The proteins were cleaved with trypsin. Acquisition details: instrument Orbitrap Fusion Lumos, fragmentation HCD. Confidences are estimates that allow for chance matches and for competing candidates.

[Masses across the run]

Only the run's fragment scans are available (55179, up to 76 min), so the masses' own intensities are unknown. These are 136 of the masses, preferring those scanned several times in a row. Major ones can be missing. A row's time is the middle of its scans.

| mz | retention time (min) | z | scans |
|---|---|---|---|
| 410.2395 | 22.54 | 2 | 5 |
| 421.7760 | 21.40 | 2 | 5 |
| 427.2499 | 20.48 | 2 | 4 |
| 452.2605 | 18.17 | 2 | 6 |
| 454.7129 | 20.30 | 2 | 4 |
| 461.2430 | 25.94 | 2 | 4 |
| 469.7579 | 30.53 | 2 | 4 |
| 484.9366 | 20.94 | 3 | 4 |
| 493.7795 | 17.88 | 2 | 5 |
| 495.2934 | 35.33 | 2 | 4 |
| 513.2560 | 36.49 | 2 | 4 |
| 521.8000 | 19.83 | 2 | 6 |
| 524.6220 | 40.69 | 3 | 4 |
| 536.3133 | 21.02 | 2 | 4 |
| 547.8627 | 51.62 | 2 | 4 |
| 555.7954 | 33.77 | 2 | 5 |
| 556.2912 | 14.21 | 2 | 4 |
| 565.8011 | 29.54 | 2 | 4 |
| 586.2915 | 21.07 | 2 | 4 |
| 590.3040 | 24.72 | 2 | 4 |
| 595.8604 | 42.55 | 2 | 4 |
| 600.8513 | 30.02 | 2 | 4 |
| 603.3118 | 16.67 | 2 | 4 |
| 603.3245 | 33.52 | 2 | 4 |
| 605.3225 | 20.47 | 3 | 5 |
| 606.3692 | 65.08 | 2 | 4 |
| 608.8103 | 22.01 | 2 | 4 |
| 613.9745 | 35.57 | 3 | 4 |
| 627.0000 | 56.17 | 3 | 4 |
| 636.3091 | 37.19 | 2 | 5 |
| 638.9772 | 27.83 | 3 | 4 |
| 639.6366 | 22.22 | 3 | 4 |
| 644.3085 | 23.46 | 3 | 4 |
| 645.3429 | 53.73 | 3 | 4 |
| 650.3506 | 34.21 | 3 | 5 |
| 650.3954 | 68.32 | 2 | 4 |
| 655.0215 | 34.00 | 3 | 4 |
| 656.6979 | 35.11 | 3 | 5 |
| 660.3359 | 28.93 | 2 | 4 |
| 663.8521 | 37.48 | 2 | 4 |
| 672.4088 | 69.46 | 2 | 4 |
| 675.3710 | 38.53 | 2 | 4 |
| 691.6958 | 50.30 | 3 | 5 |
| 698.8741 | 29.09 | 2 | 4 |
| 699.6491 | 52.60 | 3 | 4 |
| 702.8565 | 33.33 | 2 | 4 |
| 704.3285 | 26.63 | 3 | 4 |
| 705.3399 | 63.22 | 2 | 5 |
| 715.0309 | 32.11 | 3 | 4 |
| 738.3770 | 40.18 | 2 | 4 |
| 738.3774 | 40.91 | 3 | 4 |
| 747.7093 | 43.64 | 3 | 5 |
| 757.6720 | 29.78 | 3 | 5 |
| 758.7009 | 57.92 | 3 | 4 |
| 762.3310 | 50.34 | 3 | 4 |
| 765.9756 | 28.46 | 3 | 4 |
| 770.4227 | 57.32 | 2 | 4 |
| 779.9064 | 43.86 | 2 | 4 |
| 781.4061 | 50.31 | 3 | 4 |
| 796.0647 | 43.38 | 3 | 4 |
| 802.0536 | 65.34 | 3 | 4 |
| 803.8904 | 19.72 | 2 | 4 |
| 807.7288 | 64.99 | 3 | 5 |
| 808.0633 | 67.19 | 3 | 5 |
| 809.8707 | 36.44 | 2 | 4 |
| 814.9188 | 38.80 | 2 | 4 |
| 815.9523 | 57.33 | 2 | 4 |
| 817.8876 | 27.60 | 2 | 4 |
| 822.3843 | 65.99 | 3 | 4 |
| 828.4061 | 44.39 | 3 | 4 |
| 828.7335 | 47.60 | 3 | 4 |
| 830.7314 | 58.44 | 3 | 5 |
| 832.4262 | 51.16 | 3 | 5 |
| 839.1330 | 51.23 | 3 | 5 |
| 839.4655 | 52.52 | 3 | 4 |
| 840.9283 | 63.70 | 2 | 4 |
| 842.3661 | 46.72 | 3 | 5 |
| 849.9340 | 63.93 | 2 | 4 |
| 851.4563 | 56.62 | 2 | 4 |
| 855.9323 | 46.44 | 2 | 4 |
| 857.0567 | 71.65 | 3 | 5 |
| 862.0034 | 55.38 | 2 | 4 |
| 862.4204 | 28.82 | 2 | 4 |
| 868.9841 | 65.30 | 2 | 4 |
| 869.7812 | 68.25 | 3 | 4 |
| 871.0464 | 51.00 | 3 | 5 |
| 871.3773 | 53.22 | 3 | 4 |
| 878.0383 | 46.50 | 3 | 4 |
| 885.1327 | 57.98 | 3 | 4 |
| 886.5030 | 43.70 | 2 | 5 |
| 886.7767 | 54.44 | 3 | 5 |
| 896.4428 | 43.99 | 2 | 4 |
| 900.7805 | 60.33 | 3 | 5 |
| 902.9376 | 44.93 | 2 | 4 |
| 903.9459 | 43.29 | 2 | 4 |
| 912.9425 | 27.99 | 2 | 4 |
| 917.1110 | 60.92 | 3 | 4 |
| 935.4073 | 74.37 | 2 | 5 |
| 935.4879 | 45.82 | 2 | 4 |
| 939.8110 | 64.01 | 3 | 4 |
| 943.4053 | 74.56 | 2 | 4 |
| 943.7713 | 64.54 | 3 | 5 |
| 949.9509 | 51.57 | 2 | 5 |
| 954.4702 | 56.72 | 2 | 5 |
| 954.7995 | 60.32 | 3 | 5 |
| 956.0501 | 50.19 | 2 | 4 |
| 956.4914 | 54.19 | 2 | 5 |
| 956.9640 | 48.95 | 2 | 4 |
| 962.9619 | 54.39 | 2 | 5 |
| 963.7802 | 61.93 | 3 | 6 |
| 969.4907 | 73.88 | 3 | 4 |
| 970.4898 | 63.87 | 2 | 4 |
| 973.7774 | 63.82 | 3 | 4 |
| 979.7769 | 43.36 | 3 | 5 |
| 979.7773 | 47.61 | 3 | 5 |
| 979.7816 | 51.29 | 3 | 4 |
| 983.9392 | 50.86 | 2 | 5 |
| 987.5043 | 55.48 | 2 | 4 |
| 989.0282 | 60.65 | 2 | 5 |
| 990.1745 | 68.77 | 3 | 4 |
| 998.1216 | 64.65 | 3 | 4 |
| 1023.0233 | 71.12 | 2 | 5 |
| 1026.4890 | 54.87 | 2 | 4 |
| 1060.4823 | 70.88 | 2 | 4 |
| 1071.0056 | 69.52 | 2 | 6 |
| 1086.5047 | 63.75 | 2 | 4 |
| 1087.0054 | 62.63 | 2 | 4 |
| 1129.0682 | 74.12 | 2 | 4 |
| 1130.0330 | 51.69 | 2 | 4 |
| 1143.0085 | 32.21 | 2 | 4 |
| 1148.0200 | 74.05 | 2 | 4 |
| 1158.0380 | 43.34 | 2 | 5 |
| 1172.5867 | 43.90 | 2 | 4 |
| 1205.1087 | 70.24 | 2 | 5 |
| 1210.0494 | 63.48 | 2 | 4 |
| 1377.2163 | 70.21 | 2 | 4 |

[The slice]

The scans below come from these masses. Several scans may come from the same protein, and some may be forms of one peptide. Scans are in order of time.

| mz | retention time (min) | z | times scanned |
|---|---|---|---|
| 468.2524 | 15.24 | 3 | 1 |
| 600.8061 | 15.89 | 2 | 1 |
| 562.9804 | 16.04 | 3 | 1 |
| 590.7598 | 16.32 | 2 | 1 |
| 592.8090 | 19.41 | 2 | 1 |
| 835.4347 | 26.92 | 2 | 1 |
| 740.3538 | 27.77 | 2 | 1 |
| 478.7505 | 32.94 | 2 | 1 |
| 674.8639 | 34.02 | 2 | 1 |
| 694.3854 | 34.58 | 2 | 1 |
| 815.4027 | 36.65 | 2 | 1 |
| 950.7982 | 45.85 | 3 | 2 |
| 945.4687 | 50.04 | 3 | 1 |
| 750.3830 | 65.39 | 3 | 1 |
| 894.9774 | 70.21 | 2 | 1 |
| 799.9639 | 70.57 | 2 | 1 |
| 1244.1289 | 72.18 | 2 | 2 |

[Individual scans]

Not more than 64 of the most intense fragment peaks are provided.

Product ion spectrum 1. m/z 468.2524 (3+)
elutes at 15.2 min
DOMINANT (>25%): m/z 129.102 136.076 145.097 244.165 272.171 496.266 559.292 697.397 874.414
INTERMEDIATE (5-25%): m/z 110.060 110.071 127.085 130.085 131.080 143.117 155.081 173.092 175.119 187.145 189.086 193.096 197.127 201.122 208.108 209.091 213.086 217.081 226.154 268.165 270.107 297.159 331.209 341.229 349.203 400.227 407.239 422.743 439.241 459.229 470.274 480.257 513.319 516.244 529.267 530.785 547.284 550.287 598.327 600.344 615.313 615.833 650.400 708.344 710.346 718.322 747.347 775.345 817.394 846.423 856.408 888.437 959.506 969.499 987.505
What it could be: {"ATLGTN(deam)GHHGLVPK": "very strong, 98%"}
What each peak is: 244.165 (y2+); 129.102 (y1-H2O+); 559.292 (y11++); 145.097 (a2+); 226.154 (y2-H2O+); 173.092 (b2+); 615.833 (y12++); 550.287 (y11-H2O++); 110.071 (immonium H); 130.085 (y1-NH3+); 407.239 (int HGLV); 650.400 (y6+); 422.743 (y8++); 268.165 (b3-H2O+); 530.785 (y10++); 959.506 (y9+); 480.257 (y9++); 155.081 (b2-H2O+)

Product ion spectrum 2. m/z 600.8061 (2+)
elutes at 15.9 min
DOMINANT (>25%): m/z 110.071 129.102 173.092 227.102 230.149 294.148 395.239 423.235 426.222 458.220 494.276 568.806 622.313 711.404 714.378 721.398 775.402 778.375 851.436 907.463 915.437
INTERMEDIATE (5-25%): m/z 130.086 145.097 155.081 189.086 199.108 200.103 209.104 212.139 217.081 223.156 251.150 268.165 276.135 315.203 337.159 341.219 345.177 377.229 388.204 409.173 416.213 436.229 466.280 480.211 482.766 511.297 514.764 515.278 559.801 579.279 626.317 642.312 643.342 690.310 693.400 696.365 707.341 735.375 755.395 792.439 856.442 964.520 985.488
What it could be: {"ATLHAQVADM(ox)K": "very strong, 99%"}
What each peak is: 294.148 (y2+); 714.378 (y7-CH4SO+); 230.149 (y2-CH4SO+); 775.402 (b8-NH3+); 568.806 (parent-CH4SO++); 907.463 (b9+); 110.071 (immonium H); 129.102 (y1-H2O+); 778.375 (y7+); 458.220 (y8++); 426.222 (y8-CH4SO++); 423.235 (b4+); 721.398 (b7+); 851.436 (y8-CH4SO+); 395.239 (a4+); 494.276 (b5+); 915.437 (y8+); 173.092 (b2+); 480.211 (y4+); 209.104 (int HA); 251.150 (int LH); 515.278 (y5-CH4SO+); 792.439 (b8+); 388.204 (b8-NH3++); 416.213 (y4-CH4SO+); 130.086 (y1-NH3+); 579.279 (y5+); 643.342 (y6-CH4SO+); 707.341 (y6+); 466.280 (a5+); 409.173 (y3+); 345.177 (y3-CH4SO+); 482.766 (y9-CH4SO++); 268.165 (b3-H2O+); 436.229 (int HAQV); 223.156 (int LH-CO); 514.764 (y9++); 155.081 (b2-H2O+); 145.097 (a2+); 690.310 (y6-NH3+); 337.159 (int HAQ); 693.400 (a7+); 276.135 (y2-H2O+); 964.520 (y9-CH4SO+); 200.103 (int AQ)

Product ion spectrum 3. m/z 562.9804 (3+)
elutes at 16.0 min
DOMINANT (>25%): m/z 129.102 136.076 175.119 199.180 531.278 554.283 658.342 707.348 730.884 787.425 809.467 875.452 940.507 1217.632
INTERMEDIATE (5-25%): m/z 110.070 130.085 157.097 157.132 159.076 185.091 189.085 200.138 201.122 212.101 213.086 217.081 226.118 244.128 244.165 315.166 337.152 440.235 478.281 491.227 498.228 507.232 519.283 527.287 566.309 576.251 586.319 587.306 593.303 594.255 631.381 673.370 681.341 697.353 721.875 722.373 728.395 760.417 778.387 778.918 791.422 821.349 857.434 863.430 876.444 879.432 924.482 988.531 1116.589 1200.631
What it could be: {"IIDKTQLDEENLKK": "very strong, 99%"}
What each peak is: 129.102 (y1-H2O+); 730.884 (y12++); 199.180 (a2+); 787.425 (y13++); 875.452 (y7+); 1217.632 (y10+); 988.531 (y8+); 673.370 (y11++); 857.434 (y7-H2O+); 760.417 (y6+); 722.373 (y12-NH3++); 130.085 (y1-NH3+); 1116.589 (y9+); 593.303 (b10++); 721.875 (y12-H2O++); 778.918 (y13-NH3++); 631.381 (y5+)
Apparently also in the isolation window: HTGPNSPDTANDGFVR, 3+, precursor 562.26. Ions: 175.119 (y1+); 478.281 (y4+); 507.232 (b5+); 707.348 (y6+); 778.387 (y7+); 879.432 (y8+)

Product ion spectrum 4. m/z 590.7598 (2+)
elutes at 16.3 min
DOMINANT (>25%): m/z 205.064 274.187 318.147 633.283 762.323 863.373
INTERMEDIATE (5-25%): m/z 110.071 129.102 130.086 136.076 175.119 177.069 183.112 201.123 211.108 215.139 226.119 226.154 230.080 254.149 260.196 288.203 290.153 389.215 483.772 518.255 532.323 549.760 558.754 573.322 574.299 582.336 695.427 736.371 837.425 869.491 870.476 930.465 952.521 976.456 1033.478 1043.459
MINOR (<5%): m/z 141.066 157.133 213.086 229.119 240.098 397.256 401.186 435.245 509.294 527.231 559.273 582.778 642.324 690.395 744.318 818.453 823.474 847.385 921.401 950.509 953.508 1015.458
What it could be: {"M(ox)GLTEDEDVR": "very strong, 99%"}
What each peak is: 863.373 (y7+); 274.187 (y2+); 205.064 (b2+); 318.147 (b3+); 762.323 (y6+); 633.283 (y5+); 1033.478 (y9+); 175.119 (y1+); 976.456 (y8+); 254.149 (b3-CH4SO+); 518.255 (y4+); 177.069 (a2+); 290.153 (a3+); 389.215 (y3+); 215.139 (int LT); 744.318 (y6-H2O+); 401.186 (b4-H2O+); 141.066 (b2-CH4SO+); 1015.458 (y9-H2O+)

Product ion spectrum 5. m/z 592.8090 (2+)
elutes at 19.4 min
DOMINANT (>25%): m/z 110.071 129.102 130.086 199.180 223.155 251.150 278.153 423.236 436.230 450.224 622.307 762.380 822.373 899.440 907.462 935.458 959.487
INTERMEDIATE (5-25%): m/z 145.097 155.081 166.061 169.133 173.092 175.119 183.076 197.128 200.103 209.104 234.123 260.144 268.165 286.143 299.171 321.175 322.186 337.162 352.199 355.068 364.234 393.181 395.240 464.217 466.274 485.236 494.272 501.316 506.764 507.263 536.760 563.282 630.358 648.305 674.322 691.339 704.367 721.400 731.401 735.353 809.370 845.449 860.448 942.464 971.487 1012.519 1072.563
Relative to scan 2, this peptide measures about 15.99 Da lighter. Recurring here: scan 2's b2+, b4+, b5+, b7+ and b9+. Moved by the same mass: scan 2's y2+ to 278.153, y3+ to 393.181, y4+ to 464.217, y5+ to 563.282, y6+ to 691.339.
What it could be: {"ATLHAQVADMK": "very strong, 99%"}
What each peak is: 278.153 (y2+); 762.380 (y7+); 129.102 (y1-H2O+); 110.071 (immonium H); 450.224 (y8++); 907.462 (b9+); 899.440 (y8+); 130.086 (y1-NH3+); 436.230 (int HAQV); 423.236 (b4+); 494.272 (b5+); 721.400 (b7+); 395.240 (a4+); 464.217 (y4+); 563.282 (y5+); 691.339 (y6+); 393.181 (y3+); 674.322 (y6-NH3+); 507.263 (y9++ M+1); 173.092 (b2+); 506.764 (y9++); 145.097 (a2+); 337.162 (int HAQ); 466.274 (a5+); 1012.519 (y9+); 268.165 (b3-H2O+); 260.144 (y2-H2O+); 322.186 (int LHA); 299.171 (int AQV); 704.367 (b7-NH3+); 352.199 (b7-H2O++); 155.081 (b2-H2O+)

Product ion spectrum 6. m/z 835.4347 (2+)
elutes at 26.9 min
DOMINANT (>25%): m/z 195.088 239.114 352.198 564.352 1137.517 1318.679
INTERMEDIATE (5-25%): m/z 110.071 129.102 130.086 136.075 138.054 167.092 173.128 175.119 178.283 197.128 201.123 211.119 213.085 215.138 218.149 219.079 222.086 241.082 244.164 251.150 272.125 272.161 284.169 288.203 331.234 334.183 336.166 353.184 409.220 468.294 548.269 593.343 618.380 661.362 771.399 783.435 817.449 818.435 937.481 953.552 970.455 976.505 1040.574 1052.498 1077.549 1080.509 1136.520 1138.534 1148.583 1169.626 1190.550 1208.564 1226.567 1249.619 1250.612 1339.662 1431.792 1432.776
What it could be: {"THLGLATNEDSSLLAK": "strong, 90%"}
What each peak is: 239.114 (b2+); 352.198 (b3+); 1318.679 (y13+); 1431.792 (y14+); 1148.583 (y11+); 218.149 (y2+); 129.102 (y1-H2O+); 409.220 (b4+); 201.123 (y2-NH3+); 1077.549 (y10+); 1208.564 (b12-H2O+); 110.071 (immonium H); 618.380 (y6+); 593.343 (b6+); 1339.662 (b13+); 130.086 (y1-NH3+); 331.234 (y3+); 211.119 (a2+); 976.505 (y9+); 334.183 (b3-H2O+); 251.150 (int HL); 1052.498 (b10+); 1226.567 (b12+); 937.481 (b9+)

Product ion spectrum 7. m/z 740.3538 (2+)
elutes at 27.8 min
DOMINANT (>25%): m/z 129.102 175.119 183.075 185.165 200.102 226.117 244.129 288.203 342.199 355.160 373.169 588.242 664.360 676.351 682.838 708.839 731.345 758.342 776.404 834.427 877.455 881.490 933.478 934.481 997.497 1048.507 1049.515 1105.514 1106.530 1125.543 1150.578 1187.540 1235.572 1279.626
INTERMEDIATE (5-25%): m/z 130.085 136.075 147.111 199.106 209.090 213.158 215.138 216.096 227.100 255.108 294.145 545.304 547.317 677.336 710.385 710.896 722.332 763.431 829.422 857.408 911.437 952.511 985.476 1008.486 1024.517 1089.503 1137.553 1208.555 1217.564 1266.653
What it could be: {"DRAEMTWGGLSTR": "strong, 90%"}
What each peak is: 682.838 (y12++); 175.119 (y1+); 877.455 (y8+); 731.345 (parent-H2O++); 776.404 (y7+); 1008.486 (y9+); 1208.555 (y11+); 1137.553 (y10+); 255.108 (b2-NH3+)

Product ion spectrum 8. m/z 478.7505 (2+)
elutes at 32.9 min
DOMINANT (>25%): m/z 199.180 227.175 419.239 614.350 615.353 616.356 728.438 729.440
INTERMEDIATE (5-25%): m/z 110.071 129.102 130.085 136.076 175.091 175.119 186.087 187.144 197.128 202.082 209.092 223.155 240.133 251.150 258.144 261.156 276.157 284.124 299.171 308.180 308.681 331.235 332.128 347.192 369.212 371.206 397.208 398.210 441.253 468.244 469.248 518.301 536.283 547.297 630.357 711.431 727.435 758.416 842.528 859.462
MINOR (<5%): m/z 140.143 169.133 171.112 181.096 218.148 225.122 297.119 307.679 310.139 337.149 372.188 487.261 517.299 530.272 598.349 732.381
What it could be: {"(pyro)-QLGQQPFR": "strong, 90%"}
What each peak is: 419.239 (y3+); 175.119 (y1+); 547.297 (y4+); 197.128 (a2+); 732.381 (y6+); 225.122 (b2+); 530.272 (y4-NH3+)

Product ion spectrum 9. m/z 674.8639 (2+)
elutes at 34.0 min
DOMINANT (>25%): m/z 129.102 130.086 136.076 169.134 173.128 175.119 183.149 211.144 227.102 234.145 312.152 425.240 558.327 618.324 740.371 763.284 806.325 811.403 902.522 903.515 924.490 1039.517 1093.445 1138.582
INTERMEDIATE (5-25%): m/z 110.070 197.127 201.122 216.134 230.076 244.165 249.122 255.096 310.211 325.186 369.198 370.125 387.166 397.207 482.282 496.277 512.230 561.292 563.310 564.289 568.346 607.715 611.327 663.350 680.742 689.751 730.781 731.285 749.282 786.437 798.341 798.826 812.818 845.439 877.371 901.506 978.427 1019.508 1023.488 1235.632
What it could be: {"LPVDLAEELGHR": "very strong, 99%"}
What each peak is: 1039.517 (y9+); 811.403 (y7+); 1138.582 (y10+); 618.324 (y11++); 924.490 (y8+); 740.371 (y6+); 183.149 (a2+); 211.144 (b2+); 425.240 (b4+); 175.119 (y1+); 482.282 (y4+); 397.207 (y7-H2O++); 611.327 (y5+); 496.277 (int PVDLA); 110.070 (immonium H); 561.292 (y10-NH3++); 369.198 (y3+); 1235.632 (y11+); 310.211 (b3+)

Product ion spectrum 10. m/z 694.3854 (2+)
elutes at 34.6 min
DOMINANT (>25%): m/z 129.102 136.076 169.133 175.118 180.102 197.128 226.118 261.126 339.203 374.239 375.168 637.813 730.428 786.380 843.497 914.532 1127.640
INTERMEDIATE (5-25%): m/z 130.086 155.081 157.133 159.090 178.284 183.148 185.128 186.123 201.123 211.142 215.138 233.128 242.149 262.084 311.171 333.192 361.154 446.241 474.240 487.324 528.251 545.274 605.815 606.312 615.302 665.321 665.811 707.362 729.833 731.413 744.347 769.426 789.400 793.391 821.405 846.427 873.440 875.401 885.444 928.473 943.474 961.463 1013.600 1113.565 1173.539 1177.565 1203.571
What it could be: {"LM(ox)NVAINELNIK": "very strong, 99%"}
What each peak is: 914.532 (y8+); 261.126 (b2+); 1127.640 (y10+); 129.102 (y1-H2O+); 375.168 (b3+); 197.128 (b2-CH4SO+); 843.497 (y7+); 374.239 (y3+); 446.241 (a4+); 474.240 (b4+); 487.324 (y4+); 130.086 (y1-NH3+); 361.154 (int M(ox)NV); 1013.600 (y9+); 311.171 (b3-CH4SO+); 545.274 (b5+); 528.251 (b5-NH3+); 233.128 (a2+)

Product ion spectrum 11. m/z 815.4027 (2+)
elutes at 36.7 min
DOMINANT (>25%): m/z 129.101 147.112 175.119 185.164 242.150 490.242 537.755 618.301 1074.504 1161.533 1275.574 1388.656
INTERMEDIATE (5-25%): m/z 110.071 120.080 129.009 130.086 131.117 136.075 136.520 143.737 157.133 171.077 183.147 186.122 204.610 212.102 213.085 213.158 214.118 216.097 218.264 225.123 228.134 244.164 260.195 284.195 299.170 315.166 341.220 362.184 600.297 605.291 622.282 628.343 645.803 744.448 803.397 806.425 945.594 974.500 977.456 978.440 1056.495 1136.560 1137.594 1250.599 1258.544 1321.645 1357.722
What it could be: {"LQINSPPFDQPMSR": "very strong, 99%"}
What each peak is: 1074.504 (y9+); 242.150 (b2+); 618.301 (y5+); 537.755 (y9++); 1275.574 (y11+); 175.119 (y1+); 1388.656 (y12+); 490.242 (y4+); 1161.533 (y10+); 977.456 (y8+); 225.123 (b2-NH3+); 1258.544 (y11-NH3+); 228.134 (int IN); 600.297 (y5-H2O+); 120.080 (immonium F); 315.166 (int INS); 1056.495 (y9-H2O+)

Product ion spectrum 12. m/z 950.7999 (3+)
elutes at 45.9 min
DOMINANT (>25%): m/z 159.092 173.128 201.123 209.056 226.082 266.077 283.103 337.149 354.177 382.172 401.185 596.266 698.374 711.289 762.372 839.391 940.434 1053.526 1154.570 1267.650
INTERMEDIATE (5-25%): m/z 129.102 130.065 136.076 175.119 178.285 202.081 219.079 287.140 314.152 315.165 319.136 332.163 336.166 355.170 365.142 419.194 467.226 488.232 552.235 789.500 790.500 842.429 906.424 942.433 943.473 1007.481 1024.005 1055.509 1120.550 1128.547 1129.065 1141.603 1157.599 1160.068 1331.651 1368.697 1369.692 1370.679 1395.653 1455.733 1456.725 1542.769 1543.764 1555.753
What it could be: {"SLMSISNAGSGLLSHSSTLTGSPIM(ox)EEK": "strong, 90%"}
What each peak is: 173.128 (a2+); 201.123 (b2+); 401.185 (b4-H2O+); 698.374 (y6-CH4SO+); 762.372 (y6+); 552.235 (y4+); 906.424 (y8+); 129.102 (y1-H2O+); 488.232 (y4-CH4SO+); 1007.481 (y9+); 1543.764 (b16+ M+1); 943.473 (y18-NH3++); 1456.725 (b15+ M+1); 1395.653 (y13+); 842.429 (y8-CH4SO+); 1455.733 (b15+); 1542.769 (b16+); 1160.068 (y23++); 314.152 (b3-H2O+); 419.194 (b4+); 1157.599 (y11-CH4SO+); 332.163 (b3+); 1120.550 (y10+); 1024.005 (y20++); 315.165 (int ISN); 202.081 (int GSG); 1555.753 (y15-CH4SO+)

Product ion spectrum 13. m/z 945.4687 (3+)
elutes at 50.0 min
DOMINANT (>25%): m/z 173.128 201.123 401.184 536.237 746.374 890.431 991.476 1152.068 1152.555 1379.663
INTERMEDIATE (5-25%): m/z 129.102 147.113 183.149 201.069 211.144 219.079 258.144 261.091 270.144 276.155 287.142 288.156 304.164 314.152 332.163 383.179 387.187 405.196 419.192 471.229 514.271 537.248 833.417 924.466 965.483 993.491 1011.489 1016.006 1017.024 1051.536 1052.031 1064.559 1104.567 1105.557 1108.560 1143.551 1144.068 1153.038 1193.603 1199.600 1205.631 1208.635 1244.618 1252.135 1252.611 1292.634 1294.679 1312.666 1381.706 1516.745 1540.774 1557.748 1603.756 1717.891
Against scan 12, the neutral mass is about 15.99 Da lighter. The peaks in common include scan 12's b2+, b3+ and b4+. Moved by the same mass: that scan's y4+ to 536.237, y6+ to 746.374, y8+ to 890.431, y9+ to 991.476, y10+ to 1104.567.
What it could be: {"SLMSISNAGSGLLSHSSTLTGSPIMEEK": "very strong, 99%"}
What each peak is: 173.128 (a2+); 201.123 (b2+); 746.374 (y6+); 401.184 (b4-H2O+); 536.237 (y4+); 1379.663 (y13+); 991.476 (y9+); 1152.068 (y23++); 890.431 (y8+); 1603.756 (y15+); 1016.006 (y20++); 1516.745 (y14+); 419.192 (b4+); 1292.634 (y12+); 276.155 (y2+); 332.163 (b3+); 258.144 (y2-H2O+); 387.187 (y3-H2O+); 314.152 (b3-H2O+); 219.079 (int MS); 1052.031 (y21++ M+1); 270.144 (int SIS-H2O); 1104.567 (y10+); 1143.551 (y23-NH3++); 405.196 (y3+); 1205.631 (y11+); 833.417 (y7+); 471.229 (int PIME); 201.069 (int MS-H2O); 147.113 (y1+); 1108.560 (y22++); 1051.536 (y21++); 261.091 (int ME); 183.149 (int PI-CO); 211.144 (int PI); 129.102 (y1-H2O+); 1199.600 (y24-H2O++); 1252.135 (y25++); 288.156 (int SIS); 304.164 (a3+); 514.271 (b5-H2O+)

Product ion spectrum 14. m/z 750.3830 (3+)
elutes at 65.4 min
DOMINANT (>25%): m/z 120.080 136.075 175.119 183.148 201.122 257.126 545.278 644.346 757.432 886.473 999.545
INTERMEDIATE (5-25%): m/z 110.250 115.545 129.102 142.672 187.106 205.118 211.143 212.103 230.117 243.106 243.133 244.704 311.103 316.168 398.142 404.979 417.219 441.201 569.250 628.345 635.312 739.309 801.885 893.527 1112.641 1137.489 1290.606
What it could be: {"YM(ox)SVNQAAQQLLEIVQNQR": "very strong, 99%"}
What each peak is: 886.473 (y7+); 999.545 (y8+); 644.346 (y5+); 545.278 (y4+); 136.075 (immonium Y); 757.432 (y6+); 257.126 (int QQ); 175.119 (y1+); 1137.489 (b10+); 1112.641 (y9+); 739.309 (b6+); 311.103 (b2+); 417.219 (y3+); 243.133 (int LE); 398.142 (b3+); 187.106 (int SV); 243.106 (int NQ)

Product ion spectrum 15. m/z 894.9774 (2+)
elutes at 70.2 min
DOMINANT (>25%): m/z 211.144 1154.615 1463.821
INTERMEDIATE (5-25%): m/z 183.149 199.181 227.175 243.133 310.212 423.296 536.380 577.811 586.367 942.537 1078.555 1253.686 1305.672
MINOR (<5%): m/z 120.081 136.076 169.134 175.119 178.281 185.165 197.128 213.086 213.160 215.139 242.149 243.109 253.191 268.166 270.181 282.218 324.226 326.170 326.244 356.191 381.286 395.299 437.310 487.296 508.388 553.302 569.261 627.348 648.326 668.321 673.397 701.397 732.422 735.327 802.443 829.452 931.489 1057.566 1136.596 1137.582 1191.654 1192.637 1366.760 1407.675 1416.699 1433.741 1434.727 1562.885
What it could be: {"IEIQNIFEEAQSLVR": "strong, 90%"}
What each peak is: 1078.555 (y9+); 1305.672 (y11+); 243.133 (b2+); 931.489 (y8+); 1191.654 (y10+); 175.119 (y1+); 802.443 (y7+); 215.139 (a2+); 673.397 (y6+); 1433.741 (y12+); 1416.699 (y12-NH3+); 120.081 (immonium F)
Apparently also in the isolation window: LLVPLVPDLQDVAQLR, 2+, precursor 895.03. Ions: 227.175 (b2+); 326.244 (b3+); 423.296 (b4+); 487.296 (y4+); 536.380 (b5+); 586.367 (y5+); 701.397 (y6+); 829.452 (y7+); 942.537 (y8+); 1057.566 (y9+); 1154.615 (y10+); 1253.686 (y11+); 1463.821 (y13+); 1562.885 (y14+)

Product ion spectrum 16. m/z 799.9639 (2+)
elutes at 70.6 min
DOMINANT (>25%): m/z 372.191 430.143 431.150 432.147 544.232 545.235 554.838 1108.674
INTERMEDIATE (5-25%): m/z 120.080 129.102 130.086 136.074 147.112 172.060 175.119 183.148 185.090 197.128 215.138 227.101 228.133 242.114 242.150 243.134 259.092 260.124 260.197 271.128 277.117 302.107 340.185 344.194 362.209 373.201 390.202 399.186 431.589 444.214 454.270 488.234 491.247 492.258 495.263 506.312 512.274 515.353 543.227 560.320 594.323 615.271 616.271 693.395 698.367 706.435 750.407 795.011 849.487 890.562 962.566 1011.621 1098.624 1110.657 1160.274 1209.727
What it could be: {"(fo)-FTITPPTAQVVGVLK": "moderate, 65%", "FT(fo)ITPPTAQVVGVLK": "very weak, 25%"}
What each peak is, taking the likeliest candidate: 1108.674 (y11+); 554.838 (y11++); 372.191 (b3-H2O+); 506.312 (y10++); 390.202 (b3+); 277.117 (b2+); 491.247 (b4+); 1209.727 (y12+); 1011.621 (y10+); 594.323 (int PPTAQV); 120.080 (immonium F); 147.112 (y1+); 362.209 (a3+); 260.197 (y2+); 129.102 (y1-H2O+); 130.086 (y1-NH3+); 515.353 (y5+)

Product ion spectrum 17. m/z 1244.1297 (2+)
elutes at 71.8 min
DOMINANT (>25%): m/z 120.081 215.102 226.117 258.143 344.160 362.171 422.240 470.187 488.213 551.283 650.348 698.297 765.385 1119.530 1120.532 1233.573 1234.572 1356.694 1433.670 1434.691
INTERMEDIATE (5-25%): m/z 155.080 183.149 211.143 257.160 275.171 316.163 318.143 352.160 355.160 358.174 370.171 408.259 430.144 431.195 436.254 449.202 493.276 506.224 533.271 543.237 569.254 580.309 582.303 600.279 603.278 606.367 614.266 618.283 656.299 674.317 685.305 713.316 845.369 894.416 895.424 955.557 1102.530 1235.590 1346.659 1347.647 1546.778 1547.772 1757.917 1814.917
What it could be: {"(ac)-ATFSGPAGPILSLNPQEDVEFQK": "very strong, 99%"}
What each peak is: 1120.532 (y9+ M+1); 1119.530 (y9+); 488.213 (b5-H2O+); 344.160 (b3-H2O+); 470.187 (int PQED); 551.283 (y4+); 1234.572 (y10+ M+1); 422.240 (y3+); 362.171 (b3+); 226.117 (int PQ); 258.143 (y2-NH3+); 215.102 (b2+); 650.348 (y5+); 765.385 (y6+); 120.081 (immonium F); 1233.573 (y10+); 698.297 (int PQEDVE); 569.254 (int PQEDV); 183.149 (int PI-CO); 431.195 (b4-H2O+); 1547.772 (y13+ M+1); 656.299 (b7-H2O+); 449.202 (b4+); 355.160 (int PQE); 436.254 (int PAGPI); 603.278 (b6+); 1546.778 (y13+); 275.171 (y2+); 257.160 (y2-H2O+); 506.224 (b5+); 895.424 (y7+ M+1); 155.080 (int GP); 211.143 (int PI); 894.416 (y7+); 674.317 (b7+); 1346.659 (y11+); 533.271 (y4-H2O+)

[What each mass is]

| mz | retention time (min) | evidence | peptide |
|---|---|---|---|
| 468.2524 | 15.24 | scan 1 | ATLGTN(deam)GHHGLVPK |
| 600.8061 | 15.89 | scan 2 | ATLHAQVADM(ox)K |
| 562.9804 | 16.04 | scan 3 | IIDKTQLDEENLKK |
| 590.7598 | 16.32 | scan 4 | M(ox)GLTEDEDVR |
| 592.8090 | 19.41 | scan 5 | ATLHAQVADMK |
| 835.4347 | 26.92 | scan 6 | THLGLATNEDSSLLAK |
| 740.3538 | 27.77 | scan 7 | DRAEMTWGGLSTR |
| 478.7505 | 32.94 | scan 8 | (pyro)-QLGQQPFR |
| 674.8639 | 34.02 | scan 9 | LPVDLAEELGHR |
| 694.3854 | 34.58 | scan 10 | LM(ox)NVAINELNIK |
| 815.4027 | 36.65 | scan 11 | LQINSPPFDQPMSR |
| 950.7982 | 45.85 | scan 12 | SLMSISNAGSGLLSHSSTLTGSPIM(ox)EEK |
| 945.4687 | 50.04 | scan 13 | SLMSISNAGSGLLSHSSTLTGSPIMEEK |
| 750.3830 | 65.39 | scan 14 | YM(ox)SVNQAAQQLLEIVQNQR |
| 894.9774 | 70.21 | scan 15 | IEIQNIFEEAQSLVR |
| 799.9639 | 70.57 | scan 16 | (fo)-FTITPPTAQVVGVLK (site uncertain) |
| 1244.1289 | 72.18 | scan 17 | (ac)-ATFSGPAGPILSLNPQEDVEFQK |